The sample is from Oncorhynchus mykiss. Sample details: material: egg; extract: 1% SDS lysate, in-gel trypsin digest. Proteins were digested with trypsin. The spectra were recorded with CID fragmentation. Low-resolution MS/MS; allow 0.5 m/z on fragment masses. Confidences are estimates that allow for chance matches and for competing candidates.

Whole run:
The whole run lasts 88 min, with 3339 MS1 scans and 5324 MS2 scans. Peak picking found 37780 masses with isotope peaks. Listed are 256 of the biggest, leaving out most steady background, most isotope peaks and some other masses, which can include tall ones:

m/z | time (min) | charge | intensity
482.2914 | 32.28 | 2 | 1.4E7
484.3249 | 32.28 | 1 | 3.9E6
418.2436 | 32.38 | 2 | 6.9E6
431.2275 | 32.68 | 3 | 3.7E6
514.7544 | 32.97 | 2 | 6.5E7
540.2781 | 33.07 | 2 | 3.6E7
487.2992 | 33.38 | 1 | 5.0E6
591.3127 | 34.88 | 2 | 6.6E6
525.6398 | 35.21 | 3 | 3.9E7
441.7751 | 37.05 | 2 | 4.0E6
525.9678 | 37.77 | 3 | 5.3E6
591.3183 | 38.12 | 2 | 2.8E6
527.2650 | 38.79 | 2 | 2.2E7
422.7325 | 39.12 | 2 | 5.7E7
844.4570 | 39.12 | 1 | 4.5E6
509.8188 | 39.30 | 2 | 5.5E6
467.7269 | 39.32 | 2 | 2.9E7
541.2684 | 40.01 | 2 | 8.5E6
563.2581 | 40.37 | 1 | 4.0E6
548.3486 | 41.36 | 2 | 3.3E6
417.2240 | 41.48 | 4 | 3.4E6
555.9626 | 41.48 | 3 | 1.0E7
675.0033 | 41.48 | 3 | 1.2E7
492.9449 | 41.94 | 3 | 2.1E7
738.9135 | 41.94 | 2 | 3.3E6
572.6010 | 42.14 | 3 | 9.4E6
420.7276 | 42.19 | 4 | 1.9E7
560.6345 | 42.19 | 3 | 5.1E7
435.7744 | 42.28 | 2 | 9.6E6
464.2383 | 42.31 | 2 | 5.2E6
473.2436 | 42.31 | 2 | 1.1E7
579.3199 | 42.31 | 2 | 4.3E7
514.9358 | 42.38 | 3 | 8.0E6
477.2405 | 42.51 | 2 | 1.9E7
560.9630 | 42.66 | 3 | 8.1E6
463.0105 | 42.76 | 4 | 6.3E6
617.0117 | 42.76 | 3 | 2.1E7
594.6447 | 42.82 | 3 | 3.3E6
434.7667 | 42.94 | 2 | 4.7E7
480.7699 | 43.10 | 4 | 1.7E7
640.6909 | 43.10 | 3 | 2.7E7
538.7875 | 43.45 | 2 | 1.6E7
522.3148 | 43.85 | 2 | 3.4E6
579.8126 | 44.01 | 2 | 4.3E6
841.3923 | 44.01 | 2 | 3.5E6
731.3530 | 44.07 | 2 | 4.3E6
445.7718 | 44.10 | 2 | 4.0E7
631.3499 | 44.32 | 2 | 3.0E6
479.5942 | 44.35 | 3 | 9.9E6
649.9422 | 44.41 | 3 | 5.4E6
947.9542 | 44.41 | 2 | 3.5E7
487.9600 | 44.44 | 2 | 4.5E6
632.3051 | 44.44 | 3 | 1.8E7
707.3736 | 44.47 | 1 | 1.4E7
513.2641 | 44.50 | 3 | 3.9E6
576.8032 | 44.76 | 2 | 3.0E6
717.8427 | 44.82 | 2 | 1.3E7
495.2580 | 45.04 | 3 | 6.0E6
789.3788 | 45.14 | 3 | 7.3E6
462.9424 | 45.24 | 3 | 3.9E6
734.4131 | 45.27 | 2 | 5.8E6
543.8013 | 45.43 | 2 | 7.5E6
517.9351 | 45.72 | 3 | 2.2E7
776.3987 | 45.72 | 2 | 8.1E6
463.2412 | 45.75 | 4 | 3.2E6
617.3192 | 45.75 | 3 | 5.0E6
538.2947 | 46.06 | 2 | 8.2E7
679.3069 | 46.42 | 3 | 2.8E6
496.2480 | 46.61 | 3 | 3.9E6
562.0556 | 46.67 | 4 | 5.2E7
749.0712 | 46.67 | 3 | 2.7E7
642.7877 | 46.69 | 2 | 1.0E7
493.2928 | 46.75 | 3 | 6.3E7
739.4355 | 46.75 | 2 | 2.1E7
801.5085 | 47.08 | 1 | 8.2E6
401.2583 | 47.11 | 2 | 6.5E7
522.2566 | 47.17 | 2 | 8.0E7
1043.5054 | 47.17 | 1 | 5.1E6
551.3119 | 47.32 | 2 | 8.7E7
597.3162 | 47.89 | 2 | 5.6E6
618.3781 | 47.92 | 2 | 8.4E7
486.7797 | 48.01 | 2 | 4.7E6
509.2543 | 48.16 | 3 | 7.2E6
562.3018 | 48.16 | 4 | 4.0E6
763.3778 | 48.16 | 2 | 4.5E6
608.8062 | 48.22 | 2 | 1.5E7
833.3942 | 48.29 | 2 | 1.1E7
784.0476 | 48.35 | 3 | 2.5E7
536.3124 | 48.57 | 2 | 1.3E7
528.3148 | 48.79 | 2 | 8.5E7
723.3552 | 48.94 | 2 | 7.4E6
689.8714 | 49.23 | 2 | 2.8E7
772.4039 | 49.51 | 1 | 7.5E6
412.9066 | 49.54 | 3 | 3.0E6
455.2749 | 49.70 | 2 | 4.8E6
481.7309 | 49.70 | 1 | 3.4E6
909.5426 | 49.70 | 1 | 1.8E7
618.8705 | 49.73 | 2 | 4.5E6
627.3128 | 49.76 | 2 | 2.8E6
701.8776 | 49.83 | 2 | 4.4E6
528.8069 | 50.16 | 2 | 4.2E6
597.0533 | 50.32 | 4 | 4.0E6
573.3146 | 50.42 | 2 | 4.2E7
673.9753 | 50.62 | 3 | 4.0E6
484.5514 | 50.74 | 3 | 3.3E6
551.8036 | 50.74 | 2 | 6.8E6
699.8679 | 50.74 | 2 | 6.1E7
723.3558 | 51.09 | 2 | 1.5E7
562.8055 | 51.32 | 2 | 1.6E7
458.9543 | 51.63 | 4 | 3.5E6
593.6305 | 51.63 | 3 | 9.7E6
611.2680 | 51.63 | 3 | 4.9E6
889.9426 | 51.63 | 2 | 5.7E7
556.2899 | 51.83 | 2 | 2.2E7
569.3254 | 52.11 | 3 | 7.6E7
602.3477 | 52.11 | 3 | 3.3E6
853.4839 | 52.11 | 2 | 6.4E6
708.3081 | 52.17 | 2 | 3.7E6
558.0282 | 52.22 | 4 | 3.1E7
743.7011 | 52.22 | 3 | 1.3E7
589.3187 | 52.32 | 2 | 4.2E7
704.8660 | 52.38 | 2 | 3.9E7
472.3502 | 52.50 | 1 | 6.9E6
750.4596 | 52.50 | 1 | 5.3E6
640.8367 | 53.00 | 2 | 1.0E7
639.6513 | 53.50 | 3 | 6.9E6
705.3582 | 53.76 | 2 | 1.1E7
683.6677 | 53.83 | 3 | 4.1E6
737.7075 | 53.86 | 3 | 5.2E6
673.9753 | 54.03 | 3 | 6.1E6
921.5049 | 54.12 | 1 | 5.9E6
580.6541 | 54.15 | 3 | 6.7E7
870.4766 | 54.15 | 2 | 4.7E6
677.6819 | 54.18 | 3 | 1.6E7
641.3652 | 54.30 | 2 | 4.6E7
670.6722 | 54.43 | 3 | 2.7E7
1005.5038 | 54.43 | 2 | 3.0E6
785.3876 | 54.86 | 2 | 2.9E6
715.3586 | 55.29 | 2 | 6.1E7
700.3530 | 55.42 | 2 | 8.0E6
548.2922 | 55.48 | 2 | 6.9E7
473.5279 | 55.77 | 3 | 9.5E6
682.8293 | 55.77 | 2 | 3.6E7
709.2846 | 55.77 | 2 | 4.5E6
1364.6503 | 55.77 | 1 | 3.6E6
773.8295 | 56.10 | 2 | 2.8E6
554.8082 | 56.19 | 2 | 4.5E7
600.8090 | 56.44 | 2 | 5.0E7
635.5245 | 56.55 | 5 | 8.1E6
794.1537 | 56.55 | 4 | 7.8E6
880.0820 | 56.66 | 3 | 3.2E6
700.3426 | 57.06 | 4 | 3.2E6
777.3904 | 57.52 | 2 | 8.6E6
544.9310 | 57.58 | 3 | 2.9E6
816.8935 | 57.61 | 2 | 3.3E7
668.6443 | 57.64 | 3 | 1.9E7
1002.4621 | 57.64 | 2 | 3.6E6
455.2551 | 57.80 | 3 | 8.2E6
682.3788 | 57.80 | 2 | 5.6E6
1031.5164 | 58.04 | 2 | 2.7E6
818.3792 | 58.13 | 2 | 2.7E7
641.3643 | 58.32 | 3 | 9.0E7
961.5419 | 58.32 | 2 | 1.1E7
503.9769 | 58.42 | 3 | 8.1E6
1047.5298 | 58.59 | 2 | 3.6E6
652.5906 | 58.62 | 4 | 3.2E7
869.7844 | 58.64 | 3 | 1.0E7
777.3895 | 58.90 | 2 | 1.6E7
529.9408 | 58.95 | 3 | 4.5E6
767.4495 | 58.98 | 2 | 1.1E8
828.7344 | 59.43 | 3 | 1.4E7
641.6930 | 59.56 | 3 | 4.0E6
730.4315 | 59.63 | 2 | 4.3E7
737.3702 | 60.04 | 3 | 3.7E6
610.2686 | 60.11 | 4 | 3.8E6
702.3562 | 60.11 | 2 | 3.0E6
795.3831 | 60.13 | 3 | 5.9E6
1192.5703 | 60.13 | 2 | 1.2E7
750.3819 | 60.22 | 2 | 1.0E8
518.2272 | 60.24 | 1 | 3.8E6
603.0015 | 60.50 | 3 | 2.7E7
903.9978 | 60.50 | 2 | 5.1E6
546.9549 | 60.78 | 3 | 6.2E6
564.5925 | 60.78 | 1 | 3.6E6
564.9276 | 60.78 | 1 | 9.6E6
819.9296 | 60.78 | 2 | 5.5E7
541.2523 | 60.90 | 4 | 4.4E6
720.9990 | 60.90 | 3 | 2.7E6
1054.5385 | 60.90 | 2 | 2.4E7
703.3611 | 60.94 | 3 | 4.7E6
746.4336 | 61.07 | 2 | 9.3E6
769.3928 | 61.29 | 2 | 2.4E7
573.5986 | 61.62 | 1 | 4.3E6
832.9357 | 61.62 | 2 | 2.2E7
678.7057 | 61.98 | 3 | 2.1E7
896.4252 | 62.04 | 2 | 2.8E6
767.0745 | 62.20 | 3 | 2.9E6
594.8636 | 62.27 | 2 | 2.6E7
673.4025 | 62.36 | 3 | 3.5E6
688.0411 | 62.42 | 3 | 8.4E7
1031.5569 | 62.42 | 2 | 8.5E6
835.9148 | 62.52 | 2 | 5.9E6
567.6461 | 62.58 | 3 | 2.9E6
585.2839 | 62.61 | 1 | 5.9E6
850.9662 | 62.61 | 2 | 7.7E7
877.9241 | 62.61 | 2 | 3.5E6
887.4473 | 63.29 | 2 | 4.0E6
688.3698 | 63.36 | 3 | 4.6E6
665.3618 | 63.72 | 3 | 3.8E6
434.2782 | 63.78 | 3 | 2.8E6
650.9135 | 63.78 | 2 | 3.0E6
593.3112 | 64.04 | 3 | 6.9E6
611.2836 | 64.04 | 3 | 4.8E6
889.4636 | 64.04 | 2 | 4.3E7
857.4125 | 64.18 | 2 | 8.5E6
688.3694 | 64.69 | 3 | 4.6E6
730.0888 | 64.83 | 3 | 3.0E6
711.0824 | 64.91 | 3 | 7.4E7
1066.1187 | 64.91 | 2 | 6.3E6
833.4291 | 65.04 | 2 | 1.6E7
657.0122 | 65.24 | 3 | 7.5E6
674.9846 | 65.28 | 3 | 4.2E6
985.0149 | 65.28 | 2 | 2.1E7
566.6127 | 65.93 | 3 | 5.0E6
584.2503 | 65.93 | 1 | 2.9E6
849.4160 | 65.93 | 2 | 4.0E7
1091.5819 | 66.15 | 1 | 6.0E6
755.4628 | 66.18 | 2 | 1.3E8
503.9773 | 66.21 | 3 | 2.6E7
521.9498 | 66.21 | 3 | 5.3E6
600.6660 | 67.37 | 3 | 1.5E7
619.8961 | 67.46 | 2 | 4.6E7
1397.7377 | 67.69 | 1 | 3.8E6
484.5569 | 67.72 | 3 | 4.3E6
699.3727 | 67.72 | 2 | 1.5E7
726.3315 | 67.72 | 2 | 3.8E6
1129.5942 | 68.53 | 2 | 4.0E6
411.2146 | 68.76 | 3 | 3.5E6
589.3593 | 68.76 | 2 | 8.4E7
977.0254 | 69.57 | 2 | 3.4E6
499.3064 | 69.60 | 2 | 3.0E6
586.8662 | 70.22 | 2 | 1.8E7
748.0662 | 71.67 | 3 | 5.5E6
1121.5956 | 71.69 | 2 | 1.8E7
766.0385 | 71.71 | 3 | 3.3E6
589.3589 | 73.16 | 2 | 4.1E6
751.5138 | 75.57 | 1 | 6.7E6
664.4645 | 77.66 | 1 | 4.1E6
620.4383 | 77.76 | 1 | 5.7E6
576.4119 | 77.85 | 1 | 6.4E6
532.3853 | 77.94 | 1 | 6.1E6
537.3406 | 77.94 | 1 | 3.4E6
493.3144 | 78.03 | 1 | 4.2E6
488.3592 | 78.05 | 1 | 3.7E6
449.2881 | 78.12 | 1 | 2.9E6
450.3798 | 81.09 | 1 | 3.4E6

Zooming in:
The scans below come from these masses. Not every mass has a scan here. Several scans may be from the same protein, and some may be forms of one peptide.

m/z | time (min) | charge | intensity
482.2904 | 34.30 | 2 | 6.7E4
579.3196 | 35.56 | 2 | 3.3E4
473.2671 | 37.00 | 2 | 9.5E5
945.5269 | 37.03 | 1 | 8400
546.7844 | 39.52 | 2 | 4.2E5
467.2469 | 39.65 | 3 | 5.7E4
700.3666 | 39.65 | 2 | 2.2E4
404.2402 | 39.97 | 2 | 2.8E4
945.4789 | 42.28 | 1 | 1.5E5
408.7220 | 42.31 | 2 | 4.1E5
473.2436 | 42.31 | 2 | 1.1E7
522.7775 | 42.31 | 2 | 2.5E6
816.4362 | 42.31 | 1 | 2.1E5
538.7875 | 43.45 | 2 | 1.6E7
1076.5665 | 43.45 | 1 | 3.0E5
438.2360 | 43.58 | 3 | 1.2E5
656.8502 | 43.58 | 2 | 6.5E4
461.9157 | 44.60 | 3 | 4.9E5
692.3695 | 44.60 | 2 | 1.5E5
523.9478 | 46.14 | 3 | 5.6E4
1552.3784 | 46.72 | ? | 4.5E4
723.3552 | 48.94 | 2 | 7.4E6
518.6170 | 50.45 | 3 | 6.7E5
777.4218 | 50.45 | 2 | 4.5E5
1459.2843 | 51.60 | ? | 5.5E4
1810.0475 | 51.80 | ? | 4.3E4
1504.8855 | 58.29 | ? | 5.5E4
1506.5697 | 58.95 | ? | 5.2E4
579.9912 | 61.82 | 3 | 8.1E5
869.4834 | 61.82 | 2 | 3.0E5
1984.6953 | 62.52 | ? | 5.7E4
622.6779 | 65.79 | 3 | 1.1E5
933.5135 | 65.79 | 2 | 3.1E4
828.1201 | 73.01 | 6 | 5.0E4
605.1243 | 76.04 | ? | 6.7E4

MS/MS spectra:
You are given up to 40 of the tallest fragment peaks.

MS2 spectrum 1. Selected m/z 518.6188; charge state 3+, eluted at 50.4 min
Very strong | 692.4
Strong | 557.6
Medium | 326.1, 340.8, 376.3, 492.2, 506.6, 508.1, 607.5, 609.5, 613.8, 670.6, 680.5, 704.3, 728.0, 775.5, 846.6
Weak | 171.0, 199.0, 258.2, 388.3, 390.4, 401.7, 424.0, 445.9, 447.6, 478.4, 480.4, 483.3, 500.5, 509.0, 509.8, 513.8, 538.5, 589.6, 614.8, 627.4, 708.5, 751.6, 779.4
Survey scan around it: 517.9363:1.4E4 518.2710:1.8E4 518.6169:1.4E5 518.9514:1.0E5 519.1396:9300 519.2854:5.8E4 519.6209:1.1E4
Putative peptide: VAAVHMVAADLETVK
Assignment confidence: almost certain
Protein: Vitellogenin (vtg1, Q92093)
Fragment matches:
589.6,y5
775.5,y7
388.3,y7²⁺
846.6,y8
424.0,y8²⁺
607.5,y11²⁺
692.4,y13²⁺
728.0,y14²⁺
171.0,b2
478.4,b5
609.5,b6
708.5,b7
779.4,b8
390.4,b8²⁺
483.3,b10²⁺

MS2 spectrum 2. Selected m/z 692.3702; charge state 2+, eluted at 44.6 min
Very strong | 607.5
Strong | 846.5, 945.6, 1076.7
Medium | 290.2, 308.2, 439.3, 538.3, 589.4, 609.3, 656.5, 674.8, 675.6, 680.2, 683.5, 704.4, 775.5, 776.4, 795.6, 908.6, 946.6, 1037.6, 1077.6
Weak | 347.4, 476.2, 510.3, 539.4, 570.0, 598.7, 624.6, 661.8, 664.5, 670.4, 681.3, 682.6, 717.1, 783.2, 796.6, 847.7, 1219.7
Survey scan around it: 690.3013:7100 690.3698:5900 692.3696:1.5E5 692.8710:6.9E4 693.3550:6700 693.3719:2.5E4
Compared with scan 1, this peptide measures about 170.11 Da lighter. Shared peaks include that scan's y5, y7, y8 and y11²⁺. Moved by the same mass: scan 1's b5 to 308.2 (b3 here), b6 to 439.3 (b4 here), b7 to 538.3 (b5 here), b8 to 609.3 (b6 here).
Putative peptide: AVHMVAADLETVK
Assignment confidence: almost certain
Protein: Vitellogenin (vtg1, Q92093)
Fragment matches:
347.4,y3
476.2,y4
589.4,y5
704.4,y6
775.5,y7
846.5,y8
945.6,y9
1076.7,y10
607.5,y11²⁺
308.2,b3
439.3,b4
538.3,b5
609.3,b6
680.2,b7
795.6,b8
908.6,b9
1037.6,b10
290.2,b3-H2O
1219.7,b12-H2O
510.3,a5
683.5,precursor-H2O²⁺
539.4,b5 iso1
681.3,b7 iso1
776.4,y7 iso1
796.6,b8 iso1
946.6,y9 iso1
1077.6,y10 iso1

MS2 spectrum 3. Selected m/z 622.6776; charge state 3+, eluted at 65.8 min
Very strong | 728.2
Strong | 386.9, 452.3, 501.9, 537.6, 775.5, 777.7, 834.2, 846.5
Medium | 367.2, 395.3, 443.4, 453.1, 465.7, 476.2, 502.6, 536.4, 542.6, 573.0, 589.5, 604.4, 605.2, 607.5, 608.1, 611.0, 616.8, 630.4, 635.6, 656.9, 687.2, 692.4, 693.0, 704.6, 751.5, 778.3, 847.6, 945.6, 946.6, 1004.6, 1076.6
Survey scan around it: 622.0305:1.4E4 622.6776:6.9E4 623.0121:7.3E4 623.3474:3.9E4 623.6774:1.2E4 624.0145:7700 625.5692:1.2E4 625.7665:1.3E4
Compared with scan 1, this peptide measures about 312.18 Da heavier. The peaks in common include that scan's y5, y7, y8, y11²⁺, y13²⁺ and y14²⁺.
Putative peptide: QALVAAVHMVAADLETVK
Assignment confidence: almost certain
Protein: Vitellogenin (vtg1, Q92093)
Fragment matches:
476.2,y4
589.5,y5
704.6,y6
775.5,y7
846.5,y8
945.6,y9
1076.6,y10
607.5,y11²⁺
656.9,y12²⁺
692.4,y13²⁺
728.2,y14²⁺
777.7,y15²⁺
834.2,y16²⁺
395.3,b4-NH3
536.4,b6-H2O
452.3,b9-H2O²⁺
501.9,b10-H2O²⁺
537.6,b11-H2O²⁺
573.0,b12-H2O²⁺
630.4,b13-H2O²⁺
751.5,b15-H2O²⁺
616.8,precursor-H2O³⁺
847.6,y8 iso1
946.6,y9 iso1

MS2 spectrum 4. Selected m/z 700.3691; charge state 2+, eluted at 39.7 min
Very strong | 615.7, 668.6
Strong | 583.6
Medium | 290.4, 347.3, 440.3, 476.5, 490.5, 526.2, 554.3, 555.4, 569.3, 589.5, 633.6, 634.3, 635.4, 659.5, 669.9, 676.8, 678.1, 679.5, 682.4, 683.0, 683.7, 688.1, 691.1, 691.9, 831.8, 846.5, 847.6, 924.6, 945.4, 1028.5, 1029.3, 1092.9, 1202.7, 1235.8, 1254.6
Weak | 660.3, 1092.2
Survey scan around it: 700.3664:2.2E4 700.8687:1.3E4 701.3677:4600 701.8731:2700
Against scan 2, this peptide measures about 16.00 Da heavier. Recurring here: scan 2's y3, y4, y5, y8 and y9. Moved by the same mass, divided by the ion's charge: that scan's b5 to 554.3, b9 to 924.6, y11²⁺ to 615.7.
Putative peptide: AVHM[Oxidation]VAADLETVK
Assignment confidence: almost certain
Protein: Vitellogenin (vtg1, Q92093)
Fragment matches:
347.3,y3
476.5,y4
589.5,y5
846.5,y8
945.4,y9
615.7,y11²⁺
554.3,b5
924.6,b9
290.4,b3-H2O
1235.8,b12-H2O
526.2,a5
847.6,y8 iso1

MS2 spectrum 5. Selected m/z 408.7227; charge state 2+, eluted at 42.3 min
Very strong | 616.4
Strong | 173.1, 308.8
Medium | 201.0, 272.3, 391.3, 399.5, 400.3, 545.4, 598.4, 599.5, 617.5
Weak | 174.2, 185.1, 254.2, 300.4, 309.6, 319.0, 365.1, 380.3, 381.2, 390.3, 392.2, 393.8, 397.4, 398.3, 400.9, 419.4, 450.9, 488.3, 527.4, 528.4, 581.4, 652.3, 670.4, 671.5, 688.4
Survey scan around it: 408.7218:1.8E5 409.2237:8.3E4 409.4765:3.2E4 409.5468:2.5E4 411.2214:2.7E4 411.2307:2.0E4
Putative peptide: SLAFNHK
Assignment confidence: almost certain
Protein: Vitellogenin (vtg1, Q92093)
Fragment matches:
398.3,y3
545.4,y4
616.4,y5
308.8,y5²⁺
201.0,b2
272.3,b3
670.4,b6
380.3,y3-H2O
598.4,y5-H2O
173.1,a2
391.3,a4
399.5,precursor-H2O²⁺
599.5,y5-H2O iso1
617.5,y5 iso1
671.5,b6 iso1

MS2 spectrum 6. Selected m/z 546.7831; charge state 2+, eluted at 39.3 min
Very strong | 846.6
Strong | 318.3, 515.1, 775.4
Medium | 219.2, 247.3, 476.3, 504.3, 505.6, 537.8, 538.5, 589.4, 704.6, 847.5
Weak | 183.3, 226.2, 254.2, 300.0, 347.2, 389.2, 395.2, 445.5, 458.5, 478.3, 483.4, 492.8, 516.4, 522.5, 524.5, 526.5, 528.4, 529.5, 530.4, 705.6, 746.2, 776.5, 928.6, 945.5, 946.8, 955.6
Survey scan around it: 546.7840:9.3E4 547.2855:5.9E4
Compared with scan 4, this peptide measures about 307.17 Da lighter. Recurring here: scan 4's y3, y5, y8 and y9. Moved by the same mass: scan 4's b5 to 247.3 (b2 here).
Putative peptide: M[Oxidation]VAADLETVK
Assignment confidence: almost certain
Protein: Vitellogenin (vtg1, Q92093)
Fragment matches:
347.2,y3
589.4,y5
704.6,y6
775.4,y7
846.6,y8
945.5,y9
247.3,b2
318.3,b3
389.2,b4
504.3,b5
219.2,a2
537.8,precursor-H2O²⁺
705.6,y6 iso1
776.5,y7 iso1

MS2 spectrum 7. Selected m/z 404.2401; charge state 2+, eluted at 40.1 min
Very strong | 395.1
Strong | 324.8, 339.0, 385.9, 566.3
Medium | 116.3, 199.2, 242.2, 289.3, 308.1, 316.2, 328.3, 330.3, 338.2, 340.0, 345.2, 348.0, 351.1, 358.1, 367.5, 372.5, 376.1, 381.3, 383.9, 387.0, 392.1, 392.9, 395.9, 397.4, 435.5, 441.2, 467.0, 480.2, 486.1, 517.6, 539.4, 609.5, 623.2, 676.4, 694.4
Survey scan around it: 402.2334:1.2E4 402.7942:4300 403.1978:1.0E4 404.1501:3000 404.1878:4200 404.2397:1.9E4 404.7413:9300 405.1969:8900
Putative peptide: IQTHPVL
Assignment confidence: highly likely
Protein: Vitellogenin (vtg1, Q92093)
Fragment matches:
328.3,y3
566.3,y5
694.4,y6
348.0,y6²⁺
242.2,b2
480.2,b4
676.4,b6
339.0,b6²⁺ or y6-H2O²⁺
395.1,precursor-H2O²⁺

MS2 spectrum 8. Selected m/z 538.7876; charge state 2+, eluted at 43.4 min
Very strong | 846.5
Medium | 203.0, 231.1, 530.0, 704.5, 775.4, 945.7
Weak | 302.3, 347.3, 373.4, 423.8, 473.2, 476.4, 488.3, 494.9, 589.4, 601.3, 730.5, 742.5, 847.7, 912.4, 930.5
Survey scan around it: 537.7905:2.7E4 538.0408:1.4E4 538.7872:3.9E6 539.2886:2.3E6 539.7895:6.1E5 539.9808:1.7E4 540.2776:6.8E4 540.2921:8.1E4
Against scan 6, the neutral mass is about 15.99 Da lighter. Shared peaks include scan 6's y3, y5, y6, y7, y8 and y9. Moved by the same mass: scan 6's b2 to 231.1, b3 to 302.3, b4 to 373.4, b5 to 488.3.
Putative peptide: MVAADLETVK
Assignment confidence: almost certain
Protein: Vitellogenin (vtg1, Q92093)
Fragment matches:
347.3,y3
476.4,y4
589.4,y5
704.5,y6
775.4,y7
846.5,y8
945.7,y9
231.1,b2
302.3,b3
373.4,b4
488.3,b5
730.5,b7
930.5,b9
203.0,a2
530.0,precursor-H2O²⁺
847.7,y8 iso1

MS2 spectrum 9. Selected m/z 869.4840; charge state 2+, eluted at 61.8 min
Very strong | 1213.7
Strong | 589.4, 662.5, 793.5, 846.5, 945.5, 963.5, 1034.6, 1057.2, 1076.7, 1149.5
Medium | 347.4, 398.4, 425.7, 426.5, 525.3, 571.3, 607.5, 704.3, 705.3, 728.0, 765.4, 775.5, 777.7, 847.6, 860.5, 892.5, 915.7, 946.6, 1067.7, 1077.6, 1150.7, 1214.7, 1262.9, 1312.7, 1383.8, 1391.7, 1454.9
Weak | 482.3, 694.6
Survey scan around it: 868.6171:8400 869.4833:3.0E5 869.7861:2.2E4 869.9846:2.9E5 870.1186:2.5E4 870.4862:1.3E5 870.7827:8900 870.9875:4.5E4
Against scan 3, this peptide measures about 128.06 Da lighter. Recurring here: scan 3's y5, y6, y8, y9, y10, y11²⁺, y14²⁺ and y15²⁺.
Putative peptide: ALVAAVHMVAADLETVK
Assignment confidence: almost certain
Protein: Vitellogenin (vtg1, Q92093)
Fragment matches:
347.4,y3
589.4,y5
704.3,y6
846.5,y8
945.5,y9
1076.7,y10
1213.7,y11
607.5,y11²⁺
1312.7,y12
1383.8,y13
1454.9,y14
728.0,y14²⁺
777.7,y15²⁺
426.5,b5
525.3,b6
662.5,b7
793.5,b8
892.5,b9
963.5,b10
482.3,b10²⁺
1034.6,b11
1149.5,b12
1262.9,b13
1391.7,b14
571.3,y5-H2O
398.4,a5
765.4,a8
775.5,y7 or b8-H2O
860.5,precursor-H2O²⁺
705.3,y6 iso1
847.6,y8 iso1
946.6,y9 iso1
1077.6,y10 iso1
1150.7,b12 iso1
1214.7,y11 iso1

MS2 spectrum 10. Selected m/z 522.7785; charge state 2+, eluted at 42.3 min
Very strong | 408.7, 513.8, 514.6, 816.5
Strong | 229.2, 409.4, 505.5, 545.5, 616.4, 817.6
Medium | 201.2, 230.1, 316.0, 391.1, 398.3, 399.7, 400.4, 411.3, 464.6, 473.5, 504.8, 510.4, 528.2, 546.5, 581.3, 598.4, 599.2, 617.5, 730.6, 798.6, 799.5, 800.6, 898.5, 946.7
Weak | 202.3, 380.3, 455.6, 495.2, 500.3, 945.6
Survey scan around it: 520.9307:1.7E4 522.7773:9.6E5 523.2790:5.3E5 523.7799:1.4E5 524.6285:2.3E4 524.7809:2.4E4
Compared with scan 5, this peptide measures about 228.11 Da heavier. The two peak together, so the shorter may have broken off the longer in the ion source. Shared peaks include that scan's y3, y4 and y5. Shifted by that mass: that scan's b3 to 500.3 (b5 here), b6 to 898.5 (b8 here).
Putative peptide: VESLAFNHK
Assignment confidence: almost certain
Protein: Vitellogenin (vtg1, Q92093)
Fragment matches:
398.3,y3
545.5,y4
616.4,y5
816.5,y7
408.7,y7²⁺
945.6,y8
473.5,y8²⁺
229.2,b2
500.3,b5
898.5,b8
380.3,y3-H2O
598.4,y5-H2O
799.5,y7-NH3
399.7,y7-H2O²⁺
411.3,b4-H2O
201.2,a2
513.8,precursor-H2O²⁺
546.5,y4 iso1
617.5,y5 iso1
800.6,y7-NH3 iso1
817.6,y7 iso1

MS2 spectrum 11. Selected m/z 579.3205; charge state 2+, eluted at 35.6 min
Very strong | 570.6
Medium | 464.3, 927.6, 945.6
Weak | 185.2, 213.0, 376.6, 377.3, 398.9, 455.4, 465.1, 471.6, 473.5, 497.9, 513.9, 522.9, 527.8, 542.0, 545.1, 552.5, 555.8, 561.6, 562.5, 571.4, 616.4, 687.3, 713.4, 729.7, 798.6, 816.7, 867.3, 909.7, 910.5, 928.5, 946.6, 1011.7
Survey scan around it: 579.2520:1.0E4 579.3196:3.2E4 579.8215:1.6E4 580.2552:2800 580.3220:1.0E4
Relative to scan 10, this peptide measures about 113.08 Da heavier. Shared peaks include scan 10's y4, y8 and y8²⁺. Moved by the same mass: scan 10's b8 to 1011.7 (b9 here).
Putative peptide: LVESLAFNHK
Assignment confidence: almost certain
Protein: Vitellogenin (vtg1, Q92093)
Fragment matches:
545.1,y4
945.6,y8
473.5,y8²⁺
522.9,y9²⁺
213.0,b2
1011.7,b9
927.6,y8-H2O
464.3,y8-H2O²⁺
570.6,precursor-H2O²⁺
946.6,y8 iso1

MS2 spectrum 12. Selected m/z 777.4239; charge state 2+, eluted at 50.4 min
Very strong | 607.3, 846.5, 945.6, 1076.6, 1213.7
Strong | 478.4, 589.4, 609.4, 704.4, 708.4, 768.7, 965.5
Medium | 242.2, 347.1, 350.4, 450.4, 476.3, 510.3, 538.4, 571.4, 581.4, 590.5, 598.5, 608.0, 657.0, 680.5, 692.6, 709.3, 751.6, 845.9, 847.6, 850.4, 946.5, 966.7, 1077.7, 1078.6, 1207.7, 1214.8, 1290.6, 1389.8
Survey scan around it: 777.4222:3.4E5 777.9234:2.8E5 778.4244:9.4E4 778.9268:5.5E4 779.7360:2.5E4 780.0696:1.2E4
Same neutral mass as scan 1, in a different charge state and at about the same time. Shared peaks include that scan's b5, b6, b7, y5, y8, y11²⁺ and y13²⁺.
Putative peptide: VAAVHMVAADLETVK
Assignment confidence: almost certain
Protein: Vitellogenin (vtg1, Q92093)
Fragment matches:
347.1,y3
476.3,y4
589.4,y5
704.4,y6
846.5,y8
945.6,y9
1076.6,y10
1213.7,y11
607.3,y11²⁺
657.0,y12²⁺
692.6,y13²⁺
242.2,b3
478.4,b5
609.4,b6
708.4,b7
850.4,b9
965.5,b10
1207.7,b12
571.4,y5-H2O
598.5,y11-H2O²⁺
1290.6,b13-H2O
1389.8,b14-H2O
450.4,a5
581.4,a6
680.5,a7
751.6,a8
768.7,precursor-H2O²⁺
590.5,y5 iso1
709.3,b7 iso1
847.6,y8 iso1
946.5,y9 iso1
966.7,b10 iso1
1077.7,y10 iso1
1214.8,y11 iso1

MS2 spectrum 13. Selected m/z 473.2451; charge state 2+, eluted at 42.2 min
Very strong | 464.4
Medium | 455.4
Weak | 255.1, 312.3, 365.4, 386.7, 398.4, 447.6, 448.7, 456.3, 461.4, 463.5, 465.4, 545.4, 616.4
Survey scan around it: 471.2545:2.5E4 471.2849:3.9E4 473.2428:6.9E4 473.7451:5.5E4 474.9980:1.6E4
Against scan 10, the neutral mass is about 99.07 Da lighter. The two peak together, so the shorter may have broken off the longer in the ion source. Recurring here: that scan's y3, y4 and y5.
Putative peptide: ESLAFNHK
Assignment confidence: highly likely
Protein: Vitellogenin (vtg1, Q92093)
Fragment matches:
398.4,y3
545.4,y4
616.4,y5
365.4,y6²⁺
464.4,precursor-H2O²⁺

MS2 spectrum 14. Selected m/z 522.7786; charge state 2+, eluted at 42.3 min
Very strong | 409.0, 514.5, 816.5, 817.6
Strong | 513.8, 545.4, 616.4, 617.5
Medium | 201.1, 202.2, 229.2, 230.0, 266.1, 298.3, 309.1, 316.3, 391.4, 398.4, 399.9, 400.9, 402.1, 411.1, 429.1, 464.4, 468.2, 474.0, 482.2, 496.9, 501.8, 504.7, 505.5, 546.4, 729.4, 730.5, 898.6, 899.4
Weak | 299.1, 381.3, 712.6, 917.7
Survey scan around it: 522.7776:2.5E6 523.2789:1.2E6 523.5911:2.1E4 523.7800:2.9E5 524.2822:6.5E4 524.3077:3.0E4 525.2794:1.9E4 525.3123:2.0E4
The same precursor as scan 10 and at about the same time. Recurring here: that scan's b2, b8, y3, y4, y5, y7 and y7²⁺.
Putative peptide: VESLAFNHK
Assignment confidence: almost certain
Protein: Vitellogenin (vtg1, Q92093)
Fragment matches:
398.4,y3
545.4,y4
616.4,y5
729.4,y6
816.5,y7
409.0,y7²⁺
229.2,b2
316.3,b3
898.6,b8
266.1,y2-H2O
381.3,y3-NH3
712.6,y6-NH3
399.9,y7-H2O²⁺
464.4,y8-H2O²⁺
298.3,b3-H2O
201.1,a2
513.8,precursor-H2O²⁺
546.4,y4 iso1

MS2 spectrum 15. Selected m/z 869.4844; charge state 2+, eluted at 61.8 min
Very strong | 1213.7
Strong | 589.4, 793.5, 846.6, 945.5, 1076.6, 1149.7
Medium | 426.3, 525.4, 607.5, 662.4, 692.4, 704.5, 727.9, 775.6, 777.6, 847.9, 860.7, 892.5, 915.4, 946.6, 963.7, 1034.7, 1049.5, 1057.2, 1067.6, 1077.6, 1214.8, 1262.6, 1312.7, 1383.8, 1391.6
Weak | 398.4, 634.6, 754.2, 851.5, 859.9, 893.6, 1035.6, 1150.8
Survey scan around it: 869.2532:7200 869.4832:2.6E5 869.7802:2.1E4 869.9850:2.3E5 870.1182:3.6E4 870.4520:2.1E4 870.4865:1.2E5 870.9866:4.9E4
The same precursor as scan 9 and at about the same time. Recurring here: that scan's y9, y10, y11, y11²⁺, y12, y13, y14²⁺ and y15²⁺.
Putative peptide: ALVAAVHMVAADLETVK
Assignment confidence: almost certain
Protein: Vitellogenin (vtg1, Q92093)
Fragment matches:
589.4,y5
704.5,y6
846.6,y8
945.5,y9
1076.6,y10
1213.7,y11
607.5,y11²⁺
1312.7,y12
1383.8,y13
692.4,y13²⁺
727.9,y14²⁺
777.6,y15²⁺
426.3,b5
525.4,b6
662.4,b7
793.5,b8
892.5,b9
963.7,b10
1034.7,b11
1149.7,b12
1262.6,b13
398.4,a5
634.6,a7
775.6,y7 or b8-H2O
860.7,precursor-H2O²⁺
893.6,b9 iso1
946.6,y9 iso1
1035.6,b11 iso1
1077.6,y10 iso1
1150.8,b12 iso1
1214.8,y11 iso1

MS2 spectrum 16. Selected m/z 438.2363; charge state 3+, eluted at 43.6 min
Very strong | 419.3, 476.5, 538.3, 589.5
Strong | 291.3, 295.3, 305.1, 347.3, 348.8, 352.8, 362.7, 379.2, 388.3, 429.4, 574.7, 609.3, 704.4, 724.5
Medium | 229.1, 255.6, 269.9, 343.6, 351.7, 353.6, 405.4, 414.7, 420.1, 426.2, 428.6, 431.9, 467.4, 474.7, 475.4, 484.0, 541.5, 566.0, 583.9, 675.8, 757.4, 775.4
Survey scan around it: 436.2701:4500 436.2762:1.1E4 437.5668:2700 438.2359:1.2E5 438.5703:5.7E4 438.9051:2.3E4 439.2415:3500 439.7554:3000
Relative to scan 2, this peptide measures about 71.04 Da lighter. The peaks in common include that scan's y3, y4, y5, y6 and y7. Shifted by that mass: that scan's b5 to 467.4 (b4 here), b6 to 538.3 (b5 here), b7 to 609.3 (b6 here), b8 to 724.5 (b7 here).
Putative peptide: VHMVAADLETVK
Assignment confidence: almost certain
Protein: Vitellogenin (vtg1, Q92093)
Fragment matches:
347.3,y3
476.5,y4
589.5,y5
295.3,y5²⁺
704.4,y6
352.8,y6²⁺
775.4,y7
388.3,y7²⁺
467.4,b4
538.3,b5
269.9,b5²⁺
609.3,b6
305.1,b6²⁺
724.5,b7
362.7,b7²⁺
419.3,b8²⁺
484.0,b9²⁺
583.9,b11²⁺

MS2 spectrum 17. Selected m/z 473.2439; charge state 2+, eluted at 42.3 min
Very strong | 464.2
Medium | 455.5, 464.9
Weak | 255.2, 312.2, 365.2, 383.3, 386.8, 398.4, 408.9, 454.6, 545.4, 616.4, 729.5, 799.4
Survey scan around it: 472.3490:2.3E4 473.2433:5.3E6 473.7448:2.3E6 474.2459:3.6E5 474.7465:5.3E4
The same precursor as scan 13 and at about the same time. Shared peaks include scan 13's y3, y4 and y5.
Putative peptide: ESLAFNHK
Assignment confidence: almost certain
Protein: Vitellogenin (vtg1, Q92093)
Fragment matches:
398.4,y3
545.4,y4
616.4,y5
408.9,y7²⁺
312.2,b3-H2O
464.2,precursor-H2O²⁺

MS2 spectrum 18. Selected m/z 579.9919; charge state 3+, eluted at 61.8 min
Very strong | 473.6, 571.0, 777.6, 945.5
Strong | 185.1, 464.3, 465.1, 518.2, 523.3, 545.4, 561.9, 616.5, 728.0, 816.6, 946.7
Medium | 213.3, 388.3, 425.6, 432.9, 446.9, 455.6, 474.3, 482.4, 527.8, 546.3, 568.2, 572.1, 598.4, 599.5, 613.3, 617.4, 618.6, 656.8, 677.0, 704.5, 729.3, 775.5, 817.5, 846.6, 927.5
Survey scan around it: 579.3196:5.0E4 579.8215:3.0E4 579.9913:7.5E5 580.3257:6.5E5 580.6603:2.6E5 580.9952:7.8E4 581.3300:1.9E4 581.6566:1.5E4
The same neutral mass as scan 15, at another charge and at about the same time. Shared peaks include scan 15's y6, y8, y9, y14²⁺ and y15²⁺.
Putative peptide: ALVAAVHMVAADLETVK
Assignment confidence: highly likely
Protein: Vitellogenin (vtg1, Q92093)
Fragment matches:
704.5,y6
775.5,y7
846.6,y8
945.5,y9
473.6,y9²⁺
656.8,y12²⁺
728.0,y14²⁺
777.6,y15²⁺
185.1,b2
446.9,b9²⁺
482.4,b10²⁺
518.2,b11²⁺
598.4,y11-H2O²⁺
388.3,y7²⁺ or b8-H2O²⁺
946.7,y9 iso1

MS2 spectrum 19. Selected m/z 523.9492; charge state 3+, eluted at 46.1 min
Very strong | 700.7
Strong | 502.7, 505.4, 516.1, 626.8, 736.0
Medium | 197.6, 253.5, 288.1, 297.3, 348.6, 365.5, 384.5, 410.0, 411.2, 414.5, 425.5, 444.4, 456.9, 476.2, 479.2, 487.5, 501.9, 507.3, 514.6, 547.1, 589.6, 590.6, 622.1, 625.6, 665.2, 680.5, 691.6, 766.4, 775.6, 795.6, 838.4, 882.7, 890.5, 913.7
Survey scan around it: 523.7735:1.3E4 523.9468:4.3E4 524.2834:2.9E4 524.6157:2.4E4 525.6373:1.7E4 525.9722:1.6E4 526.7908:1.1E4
Compared with scan 1, this peptide measures about 15.99 Da heavier. Recurring here: scan 1's y5 and y7. Moved by the same mass, divided by the ion's charge: that scan's b6 to 625.6, b8 to 795.6, y13²⁺ to 700.7, y14²⁺ to 736.0.
Putative peptide: VAAVHM[Oxidation]VAADLETVK
Assignment confidence: almost certain
Protein: Vitellogenin (vtg1, Q92093)
Fragment matches:
476.2,y4
589.6,y5
775.6,y7
547.1,y10²⁺
665.2,y12²⁺
700.7,y13²⁺
736.0,y14²⁺
625.6,b6
795.6,b8
691.6,y13-H2O²⁺

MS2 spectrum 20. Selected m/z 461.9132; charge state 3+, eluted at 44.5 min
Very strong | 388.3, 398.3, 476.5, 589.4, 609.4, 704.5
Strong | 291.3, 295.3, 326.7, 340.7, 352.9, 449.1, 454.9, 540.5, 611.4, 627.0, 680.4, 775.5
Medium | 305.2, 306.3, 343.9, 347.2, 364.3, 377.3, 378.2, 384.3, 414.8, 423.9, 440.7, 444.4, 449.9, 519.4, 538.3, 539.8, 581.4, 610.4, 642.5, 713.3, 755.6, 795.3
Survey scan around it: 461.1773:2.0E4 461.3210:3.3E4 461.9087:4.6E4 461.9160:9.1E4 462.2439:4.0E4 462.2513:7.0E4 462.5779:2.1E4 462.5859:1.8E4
The same neutral mass as scan 2, in a different charge state and at about the same time. Recurring here: that scan's b6, b7, b8, y3, y4, y5, y6 and y7.
Putative peptide: AVHMVAADLETVK
Assignment confidence: highly likely
Protein: Vitellogenin (vtg1, Q92093)
Fragment matches:
347.2,y3
476.5,y4
589.4,y5
295.3,y5²⁺
704.5,y6
352.9,y6²⁺
775.5,y7
388.3,y7²⁺
423.9,y8²⁺
538.3,b5
609.4,b6
305.2,b6²⁺
680.4,b7
340.7,b7²⁺
795.3,b8
398.3,b8²⁺
454.9,b9²⁺
519.4,b10²⁺
610.4,b6 iso1

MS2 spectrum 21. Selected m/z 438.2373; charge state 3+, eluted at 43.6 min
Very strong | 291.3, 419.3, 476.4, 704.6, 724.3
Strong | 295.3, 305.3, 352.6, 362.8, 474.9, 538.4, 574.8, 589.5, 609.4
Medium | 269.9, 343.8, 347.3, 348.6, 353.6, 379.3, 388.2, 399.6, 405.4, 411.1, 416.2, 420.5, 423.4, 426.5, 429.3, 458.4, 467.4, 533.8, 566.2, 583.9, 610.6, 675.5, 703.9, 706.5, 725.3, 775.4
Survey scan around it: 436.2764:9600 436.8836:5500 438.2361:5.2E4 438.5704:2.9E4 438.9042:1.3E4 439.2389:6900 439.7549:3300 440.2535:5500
The same precursor as scan 16 and at about the same time. Shared peaks include that scan's y3, y4, y5, y5²⁺, y6, y6²⁺, y7 and y7²⁺.
Putative peptide: VHMVAADLETVK
Assignment confidence: almost certain
Protein: Vitellogenin (vtg1, Q92093)
Fragment matches:
347.3,y3
476.4,y4
589.5,y5
295.3,y5²⁺
704.6,y6
352.6,y6²⁺
775.4,y7
388.2,y7²⁺
405.4,y11³⁺
467.4,b4
538.4,b5
269.9,b5²⁺
609.4,b6
305.3,b6²⁺
724.3,b7
362.8,b7²⁺
419.3,b8²⁺
583.9,b11²⁺
458.4,y4-H2O
706.5,b7-H2O
474.9,b9-H2O²⁺
610.6,b6 iso1
725.3,b7 iso1

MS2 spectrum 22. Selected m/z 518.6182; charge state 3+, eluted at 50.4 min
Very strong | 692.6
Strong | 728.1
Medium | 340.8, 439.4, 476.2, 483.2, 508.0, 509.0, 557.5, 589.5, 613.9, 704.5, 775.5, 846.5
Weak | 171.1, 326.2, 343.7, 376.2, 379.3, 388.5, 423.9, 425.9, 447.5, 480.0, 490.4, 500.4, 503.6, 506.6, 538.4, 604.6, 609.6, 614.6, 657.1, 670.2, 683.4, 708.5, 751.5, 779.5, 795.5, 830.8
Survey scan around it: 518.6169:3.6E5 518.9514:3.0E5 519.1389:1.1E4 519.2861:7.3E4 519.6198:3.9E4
Same neutral mass as scan 12, in a different charge state and at about the same time. Recurring here: that scan's b7, y4, y5, y6, y8, y12²⁺ and y13²⁺.
Putative peptide: VAAVHMVAADLETVK
Assignment confidence: almost certain
Protein: Vitellogenin (vtg1, Q92093)
Fragment matches:
476.2,y4
589.5,y5
704.5,y6
775.5,y7
388.5,y7²⁺
846.5,y8
423.9,y8²⁺
657.1,y12²⁺
692.6,y13²⁺
728.1,y14²⁺
171.1,b2
708.5,b7
779.5,b8
425.9,b9²⁺
483.2,b10²⁺
604.6,b12²⁺

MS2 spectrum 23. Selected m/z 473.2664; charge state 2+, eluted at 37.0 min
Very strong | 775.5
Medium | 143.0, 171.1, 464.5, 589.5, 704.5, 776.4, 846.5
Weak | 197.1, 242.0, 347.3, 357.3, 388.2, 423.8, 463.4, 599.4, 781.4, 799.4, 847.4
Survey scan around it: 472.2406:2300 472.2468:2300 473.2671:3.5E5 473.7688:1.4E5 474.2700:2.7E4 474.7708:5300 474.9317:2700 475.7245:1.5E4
Compared with scan 8, the neutral mass is about 131.04 Da lighter. Recurring here: scan 8's y3, y5, y6, y7 and y8. Shifted by that mass: scan 8's b3 to 171.1 (b2 here), b4 to 242.0 (b3 here), b5 to 357.3 (b4 here), b7 to 599.4 (b6 here).
Putative peptide: VAADLETVK
Assignment confidence: almost certain
Protein: Vitellogenin (vtg1, Q92093)
Fragment matches:
347.3,y3
589.5,y5
704.5,y6
775.5,y7
388.2,y7²⁺
846.5,y8
423.8,y8²⁺
171.1,b2
242.0,b3
357.3,b4
599.4,b6
143.0,a2
464.5,precursor-H2O²⁺
776.4,y7 iso1
847.4,y8 iso1

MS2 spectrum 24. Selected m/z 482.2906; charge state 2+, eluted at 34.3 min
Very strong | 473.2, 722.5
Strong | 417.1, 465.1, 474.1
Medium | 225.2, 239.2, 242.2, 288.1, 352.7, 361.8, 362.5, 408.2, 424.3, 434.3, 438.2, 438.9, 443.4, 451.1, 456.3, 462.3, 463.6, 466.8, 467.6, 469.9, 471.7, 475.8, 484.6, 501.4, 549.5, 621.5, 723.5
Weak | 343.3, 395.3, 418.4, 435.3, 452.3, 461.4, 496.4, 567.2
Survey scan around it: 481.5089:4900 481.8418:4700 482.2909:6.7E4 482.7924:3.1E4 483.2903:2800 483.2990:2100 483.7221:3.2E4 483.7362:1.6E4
Relative to scan 7, this peptide measures about 156.10 Da heavier. Recurring here: scan 7's b2. Shifted by that mass: that scan's y3 to 484.6 (y4 here), y5 to 722.5 (y6 here).
Putative peptide: IQTHPVLR
Assignment confidence: highly likely
Protein: Vitellogenin (vtg1, Q92093)
Fragment matches:
288.1,y2
484.6,y4
621.5,y5
722.5,y6
361.8,y6²⁺
242.2,b2
343.3,b3
225.2,b2-NH3
462.3,b4-H2O
473.2,precursor-H2O²⁺
723.5,y6 iso1

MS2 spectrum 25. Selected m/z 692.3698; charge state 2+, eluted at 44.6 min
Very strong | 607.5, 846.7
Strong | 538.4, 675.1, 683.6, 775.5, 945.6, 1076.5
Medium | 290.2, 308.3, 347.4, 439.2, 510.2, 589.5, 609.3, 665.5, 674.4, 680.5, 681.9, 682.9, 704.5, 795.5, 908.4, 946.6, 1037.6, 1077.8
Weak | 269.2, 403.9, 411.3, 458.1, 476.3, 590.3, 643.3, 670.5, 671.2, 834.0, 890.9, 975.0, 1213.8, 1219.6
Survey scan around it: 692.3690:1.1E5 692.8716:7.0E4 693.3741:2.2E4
The same precursor as scan 2 and at about the same time. The peaks in common include scan 2's y4, y5, y6, y7, y8, y9, y10 and y11²⁺.
Putative peptide: AVHMVAADLETVK
Assignment confidence: almost certain
Protein: Vitellogenin (vtg1, Q92093)
Fragment matches:
347.4,y3
476.3,y4
589.5,y5
704.5,y6
775.5,y7
846.7,y8
945.6,y9
1076.5,y10
1213.8,y11
607.5,y11²⁺
308.3,b3
439.2,b4
538.4,b5
609.3,b6
680.5,b7
795.5,b8
1037.6,b10
290.2,b3-H2O
1219.6,b12-H2O
411.3,a4
683.6,precursor-H2O²⁺
946.6,y9 iso1

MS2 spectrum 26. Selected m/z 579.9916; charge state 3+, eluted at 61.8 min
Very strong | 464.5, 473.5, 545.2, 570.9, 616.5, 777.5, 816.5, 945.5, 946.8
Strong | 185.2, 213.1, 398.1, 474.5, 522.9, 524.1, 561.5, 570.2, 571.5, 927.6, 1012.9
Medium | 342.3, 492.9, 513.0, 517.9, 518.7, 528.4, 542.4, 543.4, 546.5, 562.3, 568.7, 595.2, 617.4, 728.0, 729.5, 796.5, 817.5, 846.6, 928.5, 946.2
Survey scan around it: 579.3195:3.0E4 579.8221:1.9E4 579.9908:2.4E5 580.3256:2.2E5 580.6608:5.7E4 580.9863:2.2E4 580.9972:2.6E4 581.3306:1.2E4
Putative peptide: ALVAAVHMVAADLETVK
Assignment confidence: about even
Protein: Vitellogenin (vtg1, Q92093), if the peptide is right
Fragment matches:
846.6,y8
945.5,y9
473.5,y9²⁺
728.0,y14²⁺
777.5,y15²⁺
518.7,y15³⁺
185.2,b2
517.9,b11²⁺
796.5,b16²⁺

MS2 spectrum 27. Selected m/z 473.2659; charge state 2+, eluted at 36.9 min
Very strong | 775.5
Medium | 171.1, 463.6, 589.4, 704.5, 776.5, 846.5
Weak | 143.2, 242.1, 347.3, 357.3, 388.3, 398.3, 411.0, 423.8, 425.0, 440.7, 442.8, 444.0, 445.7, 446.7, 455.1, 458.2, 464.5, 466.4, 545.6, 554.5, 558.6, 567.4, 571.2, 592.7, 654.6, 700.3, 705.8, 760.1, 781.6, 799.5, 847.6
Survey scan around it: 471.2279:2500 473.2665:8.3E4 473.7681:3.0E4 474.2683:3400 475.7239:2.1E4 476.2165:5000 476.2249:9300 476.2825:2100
The same precursor as scan 23 and at about the same time. The peaks in common include that scan's b4, y3, y5, y6, y7, y7²⁺, y8 and y8²⁺.
Putative peptide: VAADLETVK
Assignment confidence: almost certain
Protein: Vitellogenin (vtg1, Q92093)
Fragment matches:
347.3,y3
589.4,y5
704.5,y6
775.5,y7
388.3,y7²⁺
846.5,y8
423.8,y8²⁺
171.1,b2
357.3,b4
799.5,b8
458.2,y4-H2O
781.6,b8-H2O
143.2,a2
776.5,y7 iso1
847.6,y8 iso1

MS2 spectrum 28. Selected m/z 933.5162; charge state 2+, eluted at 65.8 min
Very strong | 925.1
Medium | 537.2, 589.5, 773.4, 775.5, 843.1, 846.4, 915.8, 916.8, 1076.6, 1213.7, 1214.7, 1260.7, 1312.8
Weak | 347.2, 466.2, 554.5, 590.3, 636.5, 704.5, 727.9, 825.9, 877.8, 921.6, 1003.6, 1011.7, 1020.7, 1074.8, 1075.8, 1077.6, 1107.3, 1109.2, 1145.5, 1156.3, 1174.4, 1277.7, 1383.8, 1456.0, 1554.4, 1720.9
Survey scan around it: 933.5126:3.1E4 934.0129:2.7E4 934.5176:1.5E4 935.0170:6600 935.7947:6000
The same neutral mass as scan 3, at another charge and at about the same time. The peaks in common include that scan's y5, y6, y7, y8, y10 and y14²⁺.
Putative peptide: QALVAAVHMVAADLETVK
Assignment confidence: almost certain
Protein: Vitellogenin (vtg1, Q92093)
Fragment matches:
347.2,y3
589.5,y5
704.5,y6
775.5,y7
846.4,y8
1076.6,y10
1213.7,y11
1312.8,y12
1383.8,y13
727.9,y14²⁺
554.5,b6
921.6,b9
1020.7,b10
1277.7,b13
1720.9,y17-NH3
466.2,b5-NH3
636.5,b7-NH3
773.4,b8-NH3
1003.6,b10-NH3
1074.8,b11-NH3
1260.7,b13-NH3
590.3,y5 iso1
1075.8,b11-NH3 iso1
1077.6,y10 iso1
1214.7,y11 iso1

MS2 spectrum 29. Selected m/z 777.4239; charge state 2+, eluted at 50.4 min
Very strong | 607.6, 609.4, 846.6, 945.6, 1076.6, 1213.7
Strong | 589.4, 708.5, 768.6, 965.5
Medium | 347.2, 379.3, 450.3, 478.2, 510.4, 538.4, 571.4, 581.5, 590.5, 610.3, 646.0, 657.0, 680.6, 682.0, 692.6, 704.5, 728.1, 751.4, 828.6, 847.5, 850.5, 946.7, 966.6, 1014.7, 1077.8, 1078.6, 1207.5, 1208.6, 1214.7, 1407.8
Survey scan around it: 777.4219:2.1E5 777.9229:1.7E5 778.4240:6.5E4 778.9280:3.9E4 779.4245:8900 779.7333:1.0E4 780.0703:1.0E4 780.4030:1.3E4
The same precursor as scan 12 and at about the same time. Shared peaks include that scan's y5, y8, y9, y10, y11, y11²⁺, y12²⁺ and y13²⁺.
Putative peptide: VAAVHMVAADLETVK
Assignment confidence: almost certain
Protein: Vitellogenin (vtg1, Q92093)
Fragment matches:
347.2,y3
589.4,y5
846.6,y8
945.6,y9
1076.6,y10
1213.7,y11
607.6,y11²⁺
657.0,y12²⁺
692.6,y13²⁺
728.1,y14²⁺
478.2,b5
609.4,b6
708.5,b7
850.5,b9
965.5,b10
1207.5,b12
1407.8,b14
571.4,y5-H2O
379.3,y7-H2O²⁺
828.6,y8-H2O
646.0,b13-H2O²⁺
450.3,a5
581.5,a6
704.5,y6 or b14²⁺
768.6,precursor-H2O²⁺
590.5,y5 iso1
610.3,b6 iso1
847.5,y8 iso1
946.7,y9 iso1
966.6,b10 iso1
1208.6,b12 iso1
1214.7,y11 iso1

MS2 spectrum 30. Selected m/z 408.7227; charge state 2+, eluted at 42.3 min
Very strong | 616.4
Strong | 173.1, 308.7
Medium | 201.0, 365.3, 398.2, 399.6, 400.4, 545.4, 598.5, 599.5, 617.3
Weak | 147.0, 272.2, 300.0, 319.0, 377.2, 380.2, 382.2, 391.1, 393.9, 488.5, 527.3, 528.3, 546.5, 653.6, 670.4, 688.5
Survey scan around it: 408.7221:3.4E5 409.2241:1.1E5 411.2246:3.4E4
The same precursor as scan 5 and at about the same time. Shared peaks include scan 5's b2, b3, b6, y3, y4, y5 and y5²⁺.
Putative peptide: SLAFNHK
Assignment confidence: almost certain
Protein: Vitellogenin (vtg1, Q92093)
Fragment matches:
398.2,y3
545.4,y4
616.4,y5
308.7,y5²⁺
365.3,y6²⁺
201.0,b2
272.2,b3
670.4,b6
173.1,a2
399.6,precursor-H2O²⁺
546.5,y4 iso1
617.3,y5 iso1

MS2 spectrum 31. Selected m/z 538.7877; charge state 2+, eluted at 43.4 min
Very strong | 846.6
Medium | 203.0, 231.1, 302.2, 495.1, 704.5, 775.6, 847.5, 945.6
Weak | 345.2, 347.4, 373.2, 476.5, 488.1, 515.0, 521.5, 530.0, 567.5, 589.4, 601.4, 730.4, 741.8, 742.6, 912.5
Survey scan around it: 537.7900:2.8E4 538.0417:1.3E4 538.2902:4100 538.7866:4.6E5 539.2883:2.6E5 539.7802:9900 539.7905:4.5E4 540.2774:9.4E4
The same precursor as scan 8 and at about the same time. The peaks in common include scan 8's b7, y3, y4, y5, y6, y7, y8 and y9.
Putative peptide: MVAADLETVK
Assignment confidence: almost certain
Protein: Vitellogenin (vtg1, Q92093)
Fragment matches:
347.4,y3
476.5,y4
589.4,y5
704.5,y6
775.6,y7
846.6,y8
945.6,y9
231.1,b2
302.2,b3
488.1,b5
601.4,b6
730.4,b7
912.5,b9-H2O
203.0,a2
530.0,precursor-H2O²⁺
847.5,y8 iso1

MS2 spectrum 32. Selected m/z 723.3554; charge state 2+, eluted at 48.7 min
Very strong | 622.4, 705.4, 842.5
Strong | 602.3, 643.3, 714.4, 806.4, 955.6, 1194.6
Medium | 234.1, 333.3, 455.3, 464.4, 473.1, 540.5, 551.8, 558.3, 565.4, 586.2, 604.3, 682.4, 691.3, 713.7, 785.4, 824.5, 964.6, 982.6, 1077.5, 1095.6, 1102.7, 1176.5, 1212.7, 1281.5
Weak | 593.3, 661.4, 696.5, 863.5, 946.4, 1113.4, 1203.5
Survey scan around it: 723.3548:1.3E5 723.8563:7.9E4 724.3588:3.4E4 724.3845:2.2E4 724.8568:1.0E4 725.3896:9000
Putative peptide: ELTM[Oxidation]LGYGTMVSK
Assignment confidence: almost certain
Protein: Vitellogenin (vtg1, Q92093)
Fragment matches:
234.1,y2
333.3,y3
464.4,y4
565.4,y5
622.4,y6
785.4,y7
842.5,y8
955.6,y9
1102.7,y10
551.8,y10²⁺
1203.5,y11
602.3,y11²⁺
604.3,b5
661.4,b6
824.5,b7
982.6,b9
1212.7,b11
593.3,y11-H2O²⁺
473.1,b4-H2O
643.3,b6-H2O
806.4,b7-H2O
863.5,b8-H2O
964.6,b9-H2O
1095.6,b10-H2O
1194.6,b11-H2O
1281.5,b12-H2O
714.4,precursor-H2O²⁺

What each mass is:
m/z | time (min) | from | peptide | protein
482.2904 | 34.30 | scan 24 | IQTHPVLR | vtg1
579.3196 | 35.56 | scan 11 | LVESLAFNHK | vtg1
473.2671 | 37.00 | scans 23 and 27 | VAADLETVK | vtg1
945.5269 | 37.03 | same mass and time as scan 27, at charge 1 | VAADLETVK | vtg1
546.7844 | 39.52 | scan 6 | M[Oxidation]VAADLETVK | vtg1
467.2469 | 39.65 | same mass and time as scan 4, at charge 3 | AVHM[Oxidation]VAADLETVK | vtg1
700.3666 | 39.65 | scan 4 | AVHM[Oxidation]VAADLETVK | vtg1
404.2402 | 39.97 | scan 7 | IQTHPVL | vtg1
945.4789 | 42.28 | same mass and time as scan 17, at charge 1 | ESLAFNHK | vtg1
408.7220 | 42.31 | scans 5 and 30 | SLAFNHK | vtg1
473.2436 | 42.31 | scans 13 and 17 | ESLAFNHK | vtg1
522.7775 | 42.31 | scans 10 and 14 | VESLAFNHK | vtg1
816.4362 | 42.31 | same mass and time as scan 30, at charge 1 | SLAFNHK | vtg1
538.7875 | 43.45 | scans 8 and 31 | MVAADLETVK | vtg1
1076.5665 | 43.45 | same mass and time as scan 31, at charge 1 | MVAADLETVK | vtg1
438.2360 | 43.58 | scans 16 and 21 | VHMVAADLETVK | vtg1
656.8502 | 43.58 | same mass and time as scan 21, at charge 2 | VHMVAADLETVK | vtg1
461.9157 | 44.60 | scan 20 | AVHMVAADLETVK | vtg1
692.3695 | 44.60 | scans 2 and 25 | AVHMVAADLETVK | vtg1
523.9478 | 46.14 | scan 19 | VAAVHM[Oxidation]VAADLETVK | vtg1
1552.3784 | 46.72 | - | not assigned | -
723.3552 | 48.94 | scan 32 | ELTM[Oxidation]LGYGTMVSK | vtg1
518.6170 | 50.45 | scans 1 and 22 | VAAVHMVAADLETVK | vtg1
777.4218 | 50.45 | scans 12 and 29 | VAAVHMVAADLETVK | vtg1
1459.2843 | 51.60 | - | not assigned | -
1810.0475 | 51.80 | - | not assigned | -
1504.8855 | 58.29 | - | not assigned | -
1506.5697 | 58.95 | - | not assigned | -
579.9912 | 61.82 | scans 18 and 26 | ALVAAVHMVAADLETVK | vtg1
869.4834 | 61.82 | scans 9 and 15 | ALVAAVHMVAADLETVK | vtg1
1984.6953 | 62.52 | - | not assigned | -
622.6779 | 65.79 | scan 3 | QALVAAVHMVAADLETVK | vtg1
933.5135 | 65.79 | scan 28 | QALVAAVHMVAADLETVK | vtg1
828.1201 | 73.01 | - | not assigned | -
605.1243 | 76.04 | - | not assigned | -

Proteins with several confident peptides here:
- Scans 1, 2, 3, 4, 5, 6, 7, 8, 9, 10, 11, 12, 13, 14, 15, 16, 17, 18, 19, 20, 21, 22, 23, 24, 25, 27, 28, 29, 30, 31 and 32: 14 peptides of Vitellogenin (vtg1, Q92093). These scans cover residues 397-445 of its 1659 residues. Scan 26 may belong here too.